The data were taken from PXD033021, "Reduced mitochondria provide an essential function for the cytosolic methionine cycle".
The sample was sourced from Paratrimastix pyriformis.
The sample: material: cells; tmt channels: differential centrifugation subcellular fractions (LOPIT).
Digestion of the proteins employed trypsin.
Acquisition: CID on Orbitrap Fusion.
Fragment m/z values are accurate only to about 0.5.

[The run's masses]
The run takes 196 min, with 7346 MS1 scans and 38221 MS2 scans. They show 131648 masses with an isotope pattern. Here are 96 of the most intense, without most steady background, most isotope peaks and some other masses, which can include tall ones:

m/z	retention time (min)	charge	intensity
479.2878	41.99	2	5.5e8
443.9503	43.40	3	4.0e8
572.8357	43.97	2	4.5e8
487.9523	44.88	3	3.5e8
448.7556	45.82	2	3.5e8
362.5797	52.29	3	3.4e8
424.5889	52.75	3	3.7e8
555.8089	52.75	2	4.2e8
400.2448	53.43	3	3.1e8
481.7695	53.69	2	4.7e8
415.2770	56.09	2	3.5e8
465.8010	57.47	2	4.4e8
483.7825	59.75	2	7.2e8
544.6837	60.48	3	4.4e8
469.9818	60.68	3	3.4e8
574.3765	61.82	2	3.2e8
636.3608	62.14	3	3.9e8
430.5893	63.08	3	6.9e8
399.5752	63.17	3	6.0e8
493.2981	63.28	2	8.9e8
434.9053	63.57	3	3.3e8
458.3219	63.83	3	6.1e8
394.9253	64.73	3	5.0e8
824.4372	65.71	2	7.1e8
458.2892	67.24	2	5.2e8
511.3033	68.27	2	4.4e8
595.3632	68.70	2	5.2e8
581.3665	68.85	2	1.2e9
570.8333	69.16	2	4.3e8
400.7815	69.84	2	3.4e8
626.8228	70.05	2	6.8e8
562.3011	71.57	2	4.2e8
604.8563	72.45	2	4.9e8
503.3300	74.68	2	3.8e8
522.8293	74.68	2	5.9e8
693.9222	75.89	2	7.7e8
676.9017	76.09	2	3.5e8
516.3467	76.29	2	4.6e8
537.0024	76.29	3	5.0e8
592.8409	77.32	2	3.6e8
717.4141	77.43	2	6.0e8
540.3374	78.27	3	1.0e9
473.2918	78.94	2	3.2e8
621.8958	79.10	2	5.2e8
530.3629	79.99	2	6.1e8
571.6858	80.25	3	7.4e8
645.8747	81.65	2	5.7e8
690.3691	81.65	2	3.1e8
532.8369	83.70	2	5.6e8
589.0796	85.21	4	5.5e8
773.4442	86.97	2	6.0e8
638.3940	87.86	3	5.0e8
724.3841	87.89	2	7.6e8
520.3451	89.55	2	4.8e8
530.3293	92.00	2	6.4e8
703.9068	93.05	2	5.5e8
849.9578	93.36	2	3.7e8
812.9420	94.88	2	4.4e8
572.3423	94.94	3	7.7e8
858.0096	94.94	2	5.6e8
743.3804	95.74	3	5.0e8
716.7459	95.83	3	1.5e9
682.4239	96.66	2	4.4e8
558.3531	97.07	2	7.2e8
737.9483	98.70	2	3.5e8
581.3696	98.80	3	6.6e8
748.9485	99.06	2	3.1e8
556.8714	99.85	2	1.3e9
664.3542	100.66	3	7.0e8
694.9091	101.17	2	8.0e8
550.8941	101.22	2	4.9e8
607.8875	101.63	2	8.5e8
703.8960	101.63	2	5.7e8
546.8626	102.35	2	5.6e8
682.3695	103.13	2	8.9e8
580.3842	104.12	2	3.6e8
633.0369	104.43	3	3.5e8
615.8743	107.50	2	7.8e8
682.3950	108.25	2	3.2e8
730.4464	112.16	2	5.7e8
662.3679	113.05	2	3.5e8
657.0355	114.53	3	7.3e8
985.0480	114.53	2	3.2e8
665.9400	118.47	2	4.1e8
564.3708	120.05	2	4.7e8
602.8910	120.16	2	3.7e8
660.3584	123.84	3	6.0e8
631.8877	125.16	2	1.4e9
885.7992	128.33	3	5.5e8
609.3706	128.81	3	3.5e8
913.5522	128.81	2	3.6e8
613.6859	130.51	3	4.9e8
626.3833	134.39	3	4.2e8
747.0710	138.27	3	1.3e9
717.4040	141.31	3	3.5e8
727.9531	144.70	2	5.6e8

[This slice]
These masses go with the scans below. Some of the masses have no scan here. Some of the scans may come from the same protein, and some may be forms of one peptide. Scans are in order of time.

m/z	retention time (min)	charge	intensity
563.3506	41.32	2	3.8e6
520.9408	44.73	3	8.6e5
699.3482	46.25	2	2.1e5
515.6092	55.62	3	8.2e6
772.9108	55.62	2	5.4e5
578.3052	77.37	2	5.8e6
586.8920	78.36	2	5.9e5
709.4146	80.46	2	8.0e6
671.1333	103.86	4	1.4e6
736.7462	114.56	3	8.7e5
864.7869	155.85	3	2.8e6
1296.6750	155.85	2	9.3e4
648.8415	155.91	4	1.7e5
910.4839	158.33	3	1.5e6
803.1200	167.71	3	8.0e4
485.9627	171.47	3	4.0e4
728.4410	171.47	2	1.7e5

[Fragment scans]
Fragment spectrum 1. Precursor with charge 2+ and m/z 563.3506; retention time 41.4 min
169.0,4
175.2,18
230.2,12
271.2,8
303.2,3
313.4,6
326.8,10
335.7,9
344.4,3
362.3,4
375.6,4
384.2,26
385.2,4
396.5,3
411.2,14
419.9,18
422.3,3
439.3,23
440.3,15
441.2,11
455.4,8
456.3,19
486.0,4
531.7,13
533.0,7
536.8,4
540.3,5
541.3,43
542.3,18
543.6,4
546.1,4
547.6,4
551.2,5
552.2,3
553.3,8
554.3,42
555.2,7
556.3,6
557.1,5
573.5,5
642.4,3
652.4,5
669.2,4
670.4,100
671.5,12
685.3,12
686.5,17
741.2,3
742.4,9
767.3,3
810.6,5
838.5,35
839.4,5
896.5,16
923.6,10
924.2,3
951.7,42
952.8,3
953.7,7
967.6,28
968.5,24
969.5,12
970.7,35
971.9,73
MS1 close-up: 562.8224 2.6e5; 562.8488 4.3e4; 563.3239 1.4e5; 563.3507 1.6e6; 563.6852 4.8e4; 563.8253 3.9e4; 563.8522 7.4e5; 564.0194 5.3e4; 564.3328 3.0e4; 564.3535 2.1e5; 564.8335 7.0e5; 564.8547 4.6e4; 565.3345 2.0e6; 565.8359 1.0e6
Peptide: unidentified

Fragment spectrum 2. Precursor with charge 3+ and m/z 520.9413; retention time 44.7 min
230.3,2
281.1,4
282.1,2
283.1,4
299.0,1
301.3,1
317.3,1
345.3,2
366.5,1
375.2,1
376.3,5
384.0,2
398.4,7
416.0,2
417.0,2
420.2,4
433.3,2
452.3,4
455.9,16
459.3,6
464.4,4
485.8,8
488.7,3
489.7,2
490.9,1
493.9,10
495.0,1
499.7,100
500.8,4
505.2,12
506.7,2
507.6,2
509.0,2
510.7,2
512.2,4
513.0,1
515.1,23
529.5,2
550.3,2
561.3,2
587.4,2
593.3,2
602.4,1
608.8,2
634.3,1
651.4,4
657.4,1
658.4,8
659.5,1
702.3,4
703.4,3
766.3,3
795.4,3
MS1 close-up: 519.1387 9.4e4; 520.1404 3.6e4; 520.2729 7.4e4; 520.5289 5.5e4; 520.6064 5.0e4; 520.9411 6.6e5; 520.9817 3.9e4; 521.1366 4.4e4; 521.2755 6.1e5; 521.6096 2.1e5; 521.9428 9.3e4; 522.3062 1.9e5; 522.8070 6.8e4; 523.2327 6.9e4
Peptide: (+229.16)-DALEHDQM(+15.99)K(+229.16) - high
From: UTP--glucose-1-phosphate uridylyltransferase (PAPYR_4416, A0ABQ8UMH6)
Peak labels:
| m/z | ion |
|---|---|
| 376.3 | y_1+ |
| 398.4 | b_5++ |
| 452.3 | y_5++ |
| 455.9 | b_6++ |
| 505.2 | y_2-H2O+ |
| 515.1 | p-H2O+++ |
| 593.3 | b_8++ |
| 651.4 | y_3+ |
| 658.4 | b_4+ |
| 659.5 | b_4+ 13C |
| 766.3 | y_4+ |
| 795.4 | b_5+ |

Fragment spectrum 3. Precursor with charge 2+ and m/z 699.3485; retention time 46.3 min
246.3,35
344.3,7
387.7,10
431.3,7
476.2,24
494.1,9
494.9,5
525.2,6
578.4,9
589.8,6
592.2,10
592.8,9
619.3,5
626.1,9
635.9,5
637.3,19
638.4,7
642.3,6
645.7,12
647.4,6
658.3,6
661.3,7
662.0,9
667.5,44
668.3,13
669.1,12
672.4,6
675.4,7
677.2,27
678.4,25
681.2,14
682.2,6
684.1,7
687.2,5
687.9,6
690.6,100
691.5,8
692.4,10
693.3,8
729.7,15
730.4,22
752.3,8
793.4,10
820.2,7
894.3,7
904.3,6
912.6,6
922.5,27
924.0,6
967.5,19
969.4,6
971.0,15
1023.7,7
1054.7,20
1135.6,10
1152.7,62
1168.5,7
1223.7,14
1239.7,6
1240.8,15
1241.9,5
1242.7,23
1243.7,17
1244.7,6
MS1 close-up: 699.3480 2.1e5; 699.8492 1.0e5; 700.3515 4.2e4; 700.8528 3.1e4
Peptide: (+229.16)-NSFNTETEAR - high
From: UTP--glucose-1-phosphate uridylyltransferase (PAPYR_4416, A0ABQ8UMH6)
Peak labels:
| m/z | ion |
|---|---|
| 246.3 | y_2+ |
| 344.3 | b_1+ |
| 431.3 | b_2+ |
| 476.2 | y_4+ |
| 578.4 | b_3+ |
| 675.4 | b_4-NH3+ |
| 690.6 | p-H2O++ |
| 692.4 | b_4+ |
| 793.4 | b_5+ |
| 922.5 | b_6+ |
| 967.5 | y_8+ |
| 1023.7 | b_7+ |
| 1054.7 | y_9+ |
| 1135.6 | b_8-NH3+ |
| 1152.7 | b_8+ |
| 1223.7 | b_9+ |

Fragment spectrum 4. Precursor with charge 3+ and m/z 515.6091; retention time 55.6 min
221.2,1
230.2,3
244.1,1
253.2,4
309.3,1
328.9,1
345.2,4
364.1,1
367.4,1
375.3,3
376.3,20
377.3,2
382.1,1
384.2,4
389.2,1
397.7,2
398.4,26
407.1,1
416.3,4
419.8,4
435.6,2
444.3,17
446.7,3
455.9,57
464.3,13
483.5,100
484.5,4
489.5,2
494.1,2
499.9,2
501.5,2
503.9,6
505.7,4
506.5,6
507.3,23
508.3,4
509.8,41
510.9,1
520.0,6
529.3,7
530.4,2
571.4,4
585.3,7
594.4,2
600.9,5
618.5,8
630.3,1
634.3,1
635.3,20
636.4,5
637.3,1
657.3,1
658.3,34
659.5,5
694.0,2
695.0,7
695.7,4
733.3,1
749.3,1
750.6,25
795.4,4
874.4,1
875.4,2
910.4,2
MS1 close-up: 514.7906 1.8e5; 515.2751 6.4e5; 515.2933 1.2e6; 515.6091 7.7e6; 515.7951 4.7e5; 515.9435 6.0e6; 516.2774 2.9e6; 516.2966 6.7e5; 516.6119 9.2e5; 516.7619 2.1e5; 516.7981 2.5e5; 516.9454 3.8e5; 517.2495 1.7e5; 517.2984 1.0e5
Relative to scan 2, the neutral mass is about 16.00 Da lighter. The peaks in common include that scan's b_4+, b_5+, b_5++, b_6++ and y_1+. Shifted by that mass, divided by the ion's charge: that scan's b_8++ to 585.3, y_3+ to 635.3, y_5++ to 444.3.
Peptide: (+229.16)-DALEHDQMK(+229.16) - high
From: UTP--glucose-1-phosphate uridylyltransferase (PAPYR_4416, A0ABQ8UMH6)
Peak labels:
| m/z | ion |
|---|---|
| 345.2 | b_1+ |
| 376.3 | y_1+ |
| 377.3 | y_1+ 13C |
| 398.4 | b_5++ |
| 416.3 | b_2+ |
| 444.3 | y_5++ |
| 446.7 | b_6-H2O++ |
| 455.9 | b_6++ |
| 507.3 | y_2+ |
| 508.3 | y_2+ 13C |
| 509.8 | p-H2O+++ |
| 520.0 | b_7++ |
| 529.3 | b_3+ |
| 530.4 | b_3+ 13C |
| 585.3 | b_8++ |
| 600.9 | y_8++ |
| 635.3 | y_3+ |
| 636.4 | y_3+ 13C |
| 658.3 | b_4+ |
| 659.5 | b_4+ 13C |
| 795.4 | b_5+ |

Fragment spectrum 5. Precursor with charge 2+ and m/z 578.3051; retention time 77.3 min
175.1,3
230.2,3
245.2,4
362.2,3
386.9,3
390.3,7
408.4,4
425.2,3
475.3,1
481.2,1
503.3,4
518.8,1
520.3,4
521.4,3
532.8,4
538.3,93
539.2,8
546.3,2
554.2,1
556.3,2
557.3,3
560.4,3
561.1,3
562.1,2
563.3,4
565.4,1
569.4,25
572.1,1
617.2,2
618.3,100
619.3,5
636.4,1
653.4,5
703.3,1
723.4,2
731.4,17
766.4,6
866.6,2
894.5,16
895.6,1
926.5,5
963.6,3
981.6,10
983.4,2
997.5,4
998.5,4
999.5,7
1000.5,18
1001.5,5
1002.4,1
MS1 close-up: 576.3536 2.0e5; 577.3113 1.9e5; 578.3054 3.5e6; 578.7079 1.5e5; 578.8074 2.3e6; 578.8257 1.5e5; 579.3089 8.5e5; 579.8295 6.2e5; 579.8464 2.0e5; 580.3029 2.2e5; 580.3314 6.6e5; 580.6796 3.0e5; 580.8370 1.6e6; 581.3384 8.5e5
Peptide: (+229.16)-C(+57.02)LDLYSR - high
From: UTP--glucose-1-phosphate uridylyltransferase (PAPYR_4416, A0ABQ8UMH6)
Peak labels:
| m/z | ion |
|---|---|
| 175.1 | y_1+ |
| 245.2 | y_2-NH3+ |
| 362.2 | a_1+ |
| 390.3 | b_1+ |
| 425.2 | y_3+ |
| 475.3 | a_2+ |
| 503.3 | b_2+ |
| 520.3 | y_4-H2O+ |
| 538.3 | y_4+ |
| 539.2 | y_4+ 13C |
| 569.4 | p-H2O++ |
| 618.3 | b_3+ |
| 619.3 | b_3+ 13C |
| 653.4 | y_5+ |
| 731.4 | b_4+ |
| 766.4 | y_6+ |
| 894.5 | b_5+ |
| 895.6 | b_5+ 13C |
| 963.6 | b_6-H2O+ |
| 981.6 | b_6+ |

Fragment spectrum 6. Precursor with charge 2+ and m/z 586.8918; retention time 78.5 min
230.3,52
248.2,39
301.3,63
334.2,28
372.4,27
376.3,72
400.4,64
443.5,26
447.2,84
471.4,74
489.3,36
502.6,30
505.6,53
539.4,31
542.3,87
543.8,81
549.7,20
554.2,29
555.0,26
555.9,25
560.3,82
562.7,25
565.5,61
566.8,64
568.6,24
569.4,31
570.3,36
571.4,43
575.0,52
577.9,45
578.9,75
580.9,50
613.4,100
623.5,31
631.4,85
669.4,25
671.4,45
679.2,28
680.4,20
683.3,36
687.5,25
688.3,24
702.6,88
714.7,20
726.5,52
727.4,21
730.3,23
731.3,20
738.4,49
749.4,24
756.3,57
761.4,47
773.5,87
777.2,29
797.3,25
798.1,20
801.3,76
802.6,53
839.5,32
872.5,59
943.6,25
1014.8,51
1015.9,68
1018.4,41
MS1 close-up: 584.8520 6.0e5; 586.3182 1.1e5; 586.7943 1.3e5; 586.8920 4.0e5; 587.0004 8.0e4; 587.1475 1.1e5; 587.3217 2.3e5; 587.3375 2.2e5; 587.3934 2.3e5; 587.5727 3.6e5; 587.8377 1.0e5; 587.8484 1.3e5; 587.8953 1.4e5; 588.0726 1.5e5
Peptide: (+229.16)-AVAAALAK(+229.16) - high
From: Uncharacterized protein (PAPYR_4770, A0ABQ8UJ43)
Peak labels:
| m/z | ion |
|---|---|
| 301.3 | b_1+ |
| 372.4 | a_2+ |
| 376.3 | y_1+ |
| 400.4 | b_2+ |
| 443.5 | a_3+ |
| 447.2 | y_2+ |
| 471.4 | b_3+ |
| 542.3 | b_4+ |
| 560.3 | y_3+ |
| 577.9 | p-H2O++ |
| 613.4 | b_5+ |
| 631.4 | y_4+ |
| 702.6 | y_5+ |
| 726.5 | b_6+ |
| 727.4 | b_6+ 13C |
| 773.5 | y_6+ |
| 797.3 | b_7+ |
| 872.5 | y_7+ |

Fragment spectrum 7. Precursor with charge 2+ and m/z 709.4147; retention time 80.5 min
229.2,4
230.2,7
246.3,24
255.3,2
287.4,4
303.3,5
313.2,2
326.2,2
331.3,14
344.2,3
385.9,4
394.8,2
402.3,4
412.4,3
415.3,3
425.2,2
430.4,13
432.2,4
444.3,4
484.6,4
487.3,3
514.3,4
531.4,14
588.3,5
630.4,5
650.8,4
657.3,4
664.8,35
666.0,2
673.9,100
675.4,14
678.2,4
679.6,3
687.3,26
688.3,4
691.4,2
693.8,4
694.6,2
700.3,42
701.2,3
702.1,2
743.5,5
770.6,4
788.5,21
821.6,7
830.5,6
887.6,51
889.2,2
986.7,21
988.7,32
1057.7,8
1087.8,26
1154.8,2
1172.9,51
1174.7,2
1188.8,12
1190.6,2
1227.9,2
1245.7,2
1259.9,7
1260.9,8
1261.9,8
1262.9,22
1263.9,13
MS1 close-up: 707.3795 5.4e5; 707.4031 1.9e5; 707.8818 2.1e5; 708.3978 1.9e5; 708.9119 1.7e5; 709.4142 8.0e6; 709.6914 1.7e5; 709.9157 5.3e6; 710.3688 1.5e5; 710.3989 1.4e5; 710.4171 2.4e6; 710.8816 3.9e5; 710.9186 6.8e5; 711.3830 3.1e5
Peptide: (+229.16)-TVTGSLVVADRA - high
From: UTP--glucose-1-phosphate uridylyltransferase (PAPYR_4416, A0ABQ8UMH6)
Peak labels:
| m/z | ion |
|---|---|
| 229.2 | y_2-NH3+ |
| 246.3 | y_2+ |
| 303.3 | a_1+ |
| 331.3 | b_1+ |
| 344.2 | y_3-NH3+ |
| 402.3 | a_2+ |
| 412.4 | b_2-H2O+ |
| 415.3 | y_4-NH3+ |
| 430.4 | b_2+ |
| 432.2 | y_4+ |
| 444.3 | y_9++ |
| 514.3 | y_5-NH3+ |
| 531.4 | y_5+ or b_3+ |
| 588.3 | b_4+ |
| 630.4 | y_6+ |
| 664.8 | b_11++ |
| 675.4 | b_5+ |
| 700.3 | p-H2O++ |
| 743.5 | y_7+ |
| 770.6 | b_6-H2O+ |
| 788.5 | b_6+ |
| 830.5 | y_8+ |
| 887.6 | y_9+ |
| 986.7 | b_8+ |
| 988.7 | y_10+ |
| 1057.7 | b_9+ |
| 1087.8 | y_11+ |
| 1154.8 | b_10-H2O+ |
| 1172.9 | b_10+ |

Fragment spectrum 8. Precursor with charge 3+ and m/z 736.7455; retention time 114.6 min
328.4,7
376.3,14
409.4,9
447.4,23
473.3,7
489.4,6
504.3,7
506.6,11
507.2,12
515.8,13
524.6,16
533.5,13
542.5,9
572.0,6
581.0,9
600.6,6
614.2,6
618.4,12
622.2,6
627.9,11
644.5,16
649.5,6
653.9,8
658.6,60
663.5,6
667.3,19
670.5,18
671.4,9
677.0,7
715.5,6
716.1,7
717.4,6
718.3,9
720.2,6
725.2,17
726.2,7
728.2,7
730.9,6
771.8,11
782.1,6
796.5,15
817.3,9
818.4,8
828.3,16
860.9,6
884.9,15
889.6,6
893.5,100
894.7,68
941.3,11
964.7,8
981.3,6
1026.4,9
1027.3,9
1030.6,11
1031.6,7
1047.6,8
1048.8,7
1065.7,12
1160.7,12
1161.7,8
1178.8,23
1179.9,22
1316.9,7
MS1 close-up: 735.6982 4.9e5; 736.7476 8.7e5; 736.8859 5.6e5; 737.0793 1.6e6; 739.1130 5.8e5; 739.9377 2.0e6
Peptide: (+229.16)-ALQQFFTIHPEYQK(+229.16) - high
From: Carboxypeptidase (PAPYR_2664, A0ABQ8UVR2)
Peak labels:
| m/z | ion |
|---|---|
| 376.3 | y_1+ |
| 409.4 | b_5++ |
| 447.4 | y_5++ |
| 504.3 | y_2+ |
| 515.8 | y_6++ |
| 524.6 | b_7-H2O++ |
| 533.5 | b_7++ |
| 581.0 | b_8-H2O++ |
| 658.6 | b_9++ |
| 667.3 | y_3+ |
| 670.5 | b_4+ |
| 671.4 | b_4+ 13C |
| 730.9 | p-H2O+++ |
| 771.8 | b_11++ |
| 796.5 | y_4+ |
| 893.5 | y_5+ |
| 894.7 | y_5+ 13C |
| 964.7 | b_6+ |
| 1030.6 | y_6+ |
| 1031.6 | y_6+ 13C |
| 1047.6 | b_7-H2O+ |
| 1048.8 | b_7-H2O+ 13C |
| 1065.7 | b_7+ |
| 1160.7 | b_8-H2O+ |
| 1161.7 | b_8-H2O+ 13C |
| 1178.8 | b_8+ |

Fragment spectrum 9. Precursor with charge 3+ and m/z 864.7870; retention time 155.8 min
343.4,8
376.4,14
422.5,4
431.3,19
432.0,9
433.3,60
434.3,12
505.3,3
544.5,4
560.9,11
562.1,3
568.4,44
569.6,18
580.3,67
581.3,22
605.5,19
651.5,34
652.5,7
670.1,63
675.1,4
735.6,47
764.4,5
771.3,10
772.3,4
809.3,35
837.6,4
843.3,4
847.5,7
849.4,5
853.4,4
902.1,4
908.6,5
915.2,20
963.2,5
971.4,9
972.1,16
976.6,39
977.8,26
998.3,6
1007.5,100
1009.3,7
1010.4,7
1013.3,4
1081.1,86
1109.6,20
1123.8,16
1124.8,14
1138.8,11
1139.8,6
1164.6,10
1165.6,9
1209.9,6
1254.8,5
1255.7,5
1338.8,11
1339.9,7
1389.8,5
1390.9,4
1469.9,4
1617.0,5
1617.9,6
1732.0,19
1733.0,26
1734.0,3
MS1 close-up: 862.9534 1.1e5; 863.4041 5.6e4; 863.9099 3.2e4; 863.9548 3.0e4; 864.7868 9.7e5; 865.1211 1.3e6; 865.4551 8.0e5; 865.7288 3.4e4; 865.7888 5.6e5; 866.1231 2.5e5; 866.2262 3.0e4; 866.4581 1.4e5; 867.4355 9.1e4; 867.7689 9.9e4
Peptide: (+229.16)-LPQPGDATEAEMFDPLAFGK(+229.16) - high
From: UTP--glucose-1-phosphate uridylyltransferase (PAPYR_4416, A0ABQ8UMH6)
Peak labels:
| m/z | ion |
|---|---|
| 343.4 | b_1+ |
| 376.4 | y_1+ |
| 431.3 | y_6++ |
| 433.3 | y_2+ |
| 434.3 | y_2+ 13C |
| 568.4 | b_3+ |
| 580.3 | y_3+ |
| 581.3 | y_3+ 13C |
| 605.5 | b_10++ |
| 651.5 | y_4+ |
| 652.5 | y_4+ 13C |
| 670.1 | b_11++ |
| 735.6 | b_12++ |
| 764.4 | y_5+ |
| 809.3 | b_13++ |
| 837.6 | b_6+ |
| 908.6 | b_7+ |
| 915.2 | b_15++ |
| 971.4 | b_16++ |
| 976.6 | y_7+ |
| 977.8 | y_7+ 13C |
| 998.3 | b_17-H2O++ |
| 1007.5 | b_17++ |
| 1013.3 | y_17++ |
| 1123.8 | y_8+ |
| 1124.8 | y_8+ 13C |
| 1138.8 | b_9+ |
| 1139.8 | b_9+ 13C |
| 1254.8 | y_9+ |
| 1338.8 | b_11+ |
| 1339.9 | b_11+ 13C |
| 1469.9 | b_12+ |
| 1617.0 | b_13+ |
| 1732.0 | b_14+ |

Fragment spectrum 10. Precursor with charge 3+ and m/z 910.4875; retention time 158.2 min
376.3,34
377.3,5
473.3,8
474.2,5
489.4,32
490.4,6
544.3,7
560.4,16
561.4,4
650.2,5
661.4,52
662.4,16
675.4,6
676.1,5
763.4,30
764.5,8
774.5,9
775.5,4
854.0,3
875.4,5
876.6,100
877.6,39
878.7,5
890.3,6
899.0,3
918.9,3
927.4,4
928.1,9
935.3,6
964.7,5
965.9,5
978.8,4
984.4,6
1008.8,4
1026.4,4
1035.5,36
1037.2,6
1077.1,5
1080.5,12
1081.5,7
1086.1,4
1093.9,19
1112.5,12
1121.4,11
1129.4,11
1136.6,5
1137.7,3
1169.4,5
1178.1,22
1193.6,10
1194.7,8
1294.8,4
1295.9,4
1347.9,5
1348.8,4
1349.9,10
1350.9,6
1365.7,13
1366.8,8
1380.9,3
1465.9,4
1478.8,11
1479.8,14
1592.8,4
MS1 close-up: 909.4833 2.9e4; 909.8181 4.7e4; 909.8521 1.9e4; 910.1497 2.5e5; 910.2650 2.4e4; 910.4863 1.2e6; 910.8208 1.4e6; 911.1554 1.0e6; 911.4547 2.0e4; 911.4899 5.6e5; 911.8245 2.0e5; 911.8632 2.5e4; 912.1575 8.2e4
Peptide: (+229.16)-GDTFILPYNVDGDEW(+3.99)ITAIK(+229.16) - fairly high
From: YbjN domain-containing protein (PAPYR_1983, A0ABQ8UUJ3)
Peak labels:
| m/z | ion |
|---|---|
| 376.3 | y_1+ |
| 377.3 | y_1+ 13C |
| 489.4 | y_2+ |
| 490.4 | y_2+ 13C |
| 560.4 | y_3+ |
| 561.4 | y_3+ 13C |
| 650.2 | b_4+ |
| 661.4 | y_4+ |
| 662.4 | y_4+ 13C |
| 675.4 | b_10++ |
| 763.4 | b_5+ |
| 764.5 | b_5+ 13C |
| 774.5 | y_5+ |
| 775.5 | y_5+ 13C |
| 876.6 | b_6+ |
| 877.6 | b_6+ 13C |
| 964.7 | y_6+ |
| 1035.5 | b_16++ |
| 1112.5 | b_18-H2O++ or b_18-NH3++ |
| 1121.4 | b_18++ |
| 1136.6 | b_8+ |
| 1137.7 | b_8+ 13C |
| 1178.1 | b_19++ |
| 1349.9 | b_10+ |
| 1350.9 | b_10+ 13C |
| 1479.8 | y_11+ |

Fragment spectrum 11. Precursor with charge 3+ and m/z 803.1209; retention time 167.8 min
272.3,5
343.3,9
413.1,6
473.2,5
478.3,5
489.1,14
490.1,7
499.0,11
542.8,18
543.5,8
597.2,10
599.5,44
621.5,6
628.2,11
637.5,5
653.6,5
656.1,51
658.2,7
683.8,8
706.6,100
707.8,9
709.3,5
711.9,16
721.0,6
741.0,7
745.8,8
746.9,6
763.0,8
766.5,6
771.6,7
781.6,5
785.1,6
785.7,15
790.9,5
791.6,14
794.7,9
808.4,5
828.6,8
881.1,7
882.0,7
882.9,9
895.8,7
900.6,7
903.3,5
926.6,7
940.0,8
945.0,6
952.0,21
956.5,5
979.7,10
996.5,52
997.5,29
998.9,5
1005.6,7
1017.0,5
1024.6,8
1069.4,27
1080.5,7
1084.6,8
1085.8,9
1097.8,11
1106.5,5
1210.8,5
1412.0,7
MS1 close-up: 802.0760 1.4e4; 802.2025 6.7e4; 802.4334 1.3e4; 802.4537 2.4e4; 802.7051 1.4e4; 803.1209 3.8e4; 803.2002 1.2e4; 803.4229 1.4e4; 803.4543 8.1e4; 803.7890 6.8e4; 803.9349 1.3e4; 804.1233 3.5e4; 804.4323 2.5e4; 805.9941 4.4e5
Peptide: (+229.16)-LPPGDVFELLTPATVDQLPR - high
From: Radical SAM protein (PAPYR_2017, A0ABQ8USZ2)
Peak labels:
| m/z | ion |
|---|---|
| 272.3 | y_2+ |
| 343.3 | b_1+ |
| 499.0 | y_9++ |
| 542.8 | b_8++ |
| 597.2 | y_11-H2O++ or y_11-NH3++ |
| 599.5 | b_9++ |
| 628.2 | y_5+ |
| 656.1 | b_10++ |
| 706.6 | b_11++ |
| 781.6 | b_13-H2O++ |
| 791.6 | y_14-H2O++ |
| 808.4 | b_6+ |
| 828.6 | y_7+ |
| 996.5 | y_9+ |
| 997.5 | y_9+ 13C |
| 1084.6 | b_8+ |
| 1210.8 | y_11+ |

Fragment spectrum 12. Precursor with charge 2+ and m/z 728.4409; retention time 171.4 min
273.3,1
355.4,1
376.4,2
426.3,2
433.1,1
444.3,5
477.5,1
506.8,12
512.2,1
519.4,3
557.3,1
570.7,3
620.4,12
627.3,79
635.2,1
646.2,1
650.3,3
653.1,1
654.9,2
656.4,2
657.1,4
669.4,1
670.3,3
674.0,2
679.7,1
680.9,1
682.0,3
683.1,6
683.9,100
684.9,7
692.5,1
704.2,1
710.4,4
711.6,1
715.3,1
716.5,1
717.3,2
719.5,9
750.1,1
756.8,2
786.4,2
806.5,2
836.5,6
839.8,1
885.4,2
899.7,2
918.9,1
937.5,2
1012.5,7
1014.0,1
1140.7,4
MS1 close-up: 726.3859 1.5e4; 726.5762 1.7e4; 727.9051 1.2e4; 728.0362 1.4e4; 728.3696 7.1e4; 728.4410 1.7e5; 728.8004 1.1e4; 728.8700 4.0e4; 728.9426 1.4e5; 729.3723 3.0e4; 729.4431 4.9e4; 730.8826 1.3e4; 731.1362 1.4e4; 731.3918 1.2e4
Peptide: (+229.16)-GGGATAAALIQLLA - fairly high
From: YbjN domain-containing protein (PAPYR_1983, A0ABQ8UUJ3)
Peak labels:
| m/z | ion |
|---|---|
| 426.3 | y_4-H2O+ |
| 719.5 | p-H2O++ |
| 786.4 | b_8+ |
| 1012.5 | b_10+ |
| 1140.7 | b_11+ |

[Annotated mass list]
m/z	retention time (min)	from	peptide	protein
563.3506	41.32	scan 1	not assigned	-
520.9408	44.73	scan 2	(+229.16)-DALEHDQM(+15.99)K(+229.16)	UTP--glucose-1-phosphate uridylyltransferase (A0ABQ8UMH6)
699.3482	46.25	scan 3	(+229.16)-NSFNTETEAR	UTP--glucose-1-phosphate uridylyltransferase (A0ABQ8UMH6)
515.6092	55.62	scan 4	(+229.16)-DALEHDQMK(+229.16)	UTP--glucose-1-phosphate uridylyltransferase (A0ABQ8UMH6)
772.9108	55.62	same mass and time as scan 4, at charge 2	(+229.16)-DALEHDQMK(+229.16)	UTP--glucose-1-phosphate uridylyltransferase (A0ABQ8UMH6)
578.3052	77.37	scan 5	(+229.16)-C(+57.02)LDLYSR	UTP--glucose-1-phosphate uridylyltransferase (A0ABQ8UMH6)
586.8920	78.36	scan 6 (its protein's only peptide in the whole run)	(+229.16)-AVAAALAK(+229.16)	Uncharacterized protein (A0ABQ8UJ43) (rests on one peptide)
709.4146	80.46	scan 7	(+229.16)-TVTGSLVVADRA	UTP--glucose-1-phosphate uridylyltransferase (A0ABQ8UMH6)
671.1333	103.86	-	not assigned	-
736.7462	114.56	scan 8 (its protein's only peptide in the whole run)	(+229.16)-ALQQFFTIHPEYQK(+229.16)	Carboxypeptidase (A0ABQ8UVR2) (rests on one peptide)
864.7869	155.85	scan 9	(+229.16)-LPQPGDATEAEMFDPLAFGK(+229.16)	UTP--glucose-1-phosphate uridylyltransferase (A0ABQ8UMH6)
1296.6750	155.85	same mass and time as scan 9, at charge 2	(+229.16)-LPQPGDATEAEMFDPLAFGK(+229.16)	UTP--glucose-1-phosphate uridylyltransferase (A0ABQ8UMH6)
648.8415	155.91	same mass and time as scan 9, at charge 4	(+229.16)-LPQPGDATEAEMFDPLAFGK(+229.16)	UTP--glucose-1-phosphate uridylyltransferase (A0ABQ8UMH6)
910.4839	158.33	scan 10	(+229.16)-GDTFILPYNVDGDEW(+3.99)ITAIK(+229.16)	YbjN domain-containing protein (A0ABQ8UUJ3)
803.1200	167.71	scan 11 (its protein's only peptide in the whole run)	(+229.16)-LPPGDVFELLTPATVDQLPR	Radical SAM protein (A0ABQ8USZ2) (rests on one peptide)
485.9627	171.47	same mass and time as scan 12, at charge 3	(+229.16)-GGGATAAALIQLLA	YbjN domain-containing protein (A0ABQ8UUJ3)
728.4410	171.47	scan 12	(+229.16)-GGGATAAALIQLLA	YbjN domain-containing protein (A0ABQ8UUJ3)

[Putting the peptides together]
- Scans 2, 3, 4, 5, 7 and 9: 5 peptides of UTP--glucose-1-phosphate uridylyltransferase (PAPYR_4416, A0ABQ8UMH6). These scans cover residues 26-32, 131-140, 300-308, 457-468 and 585-604 of its 969 residues.
- Scans 10 and 12: 2 peptides of YbjN domain-containing protein (PAPYR_1983, A0ABQ8UUJ3). These scans cover residues 29-48 and 154-167 of its 170 residues.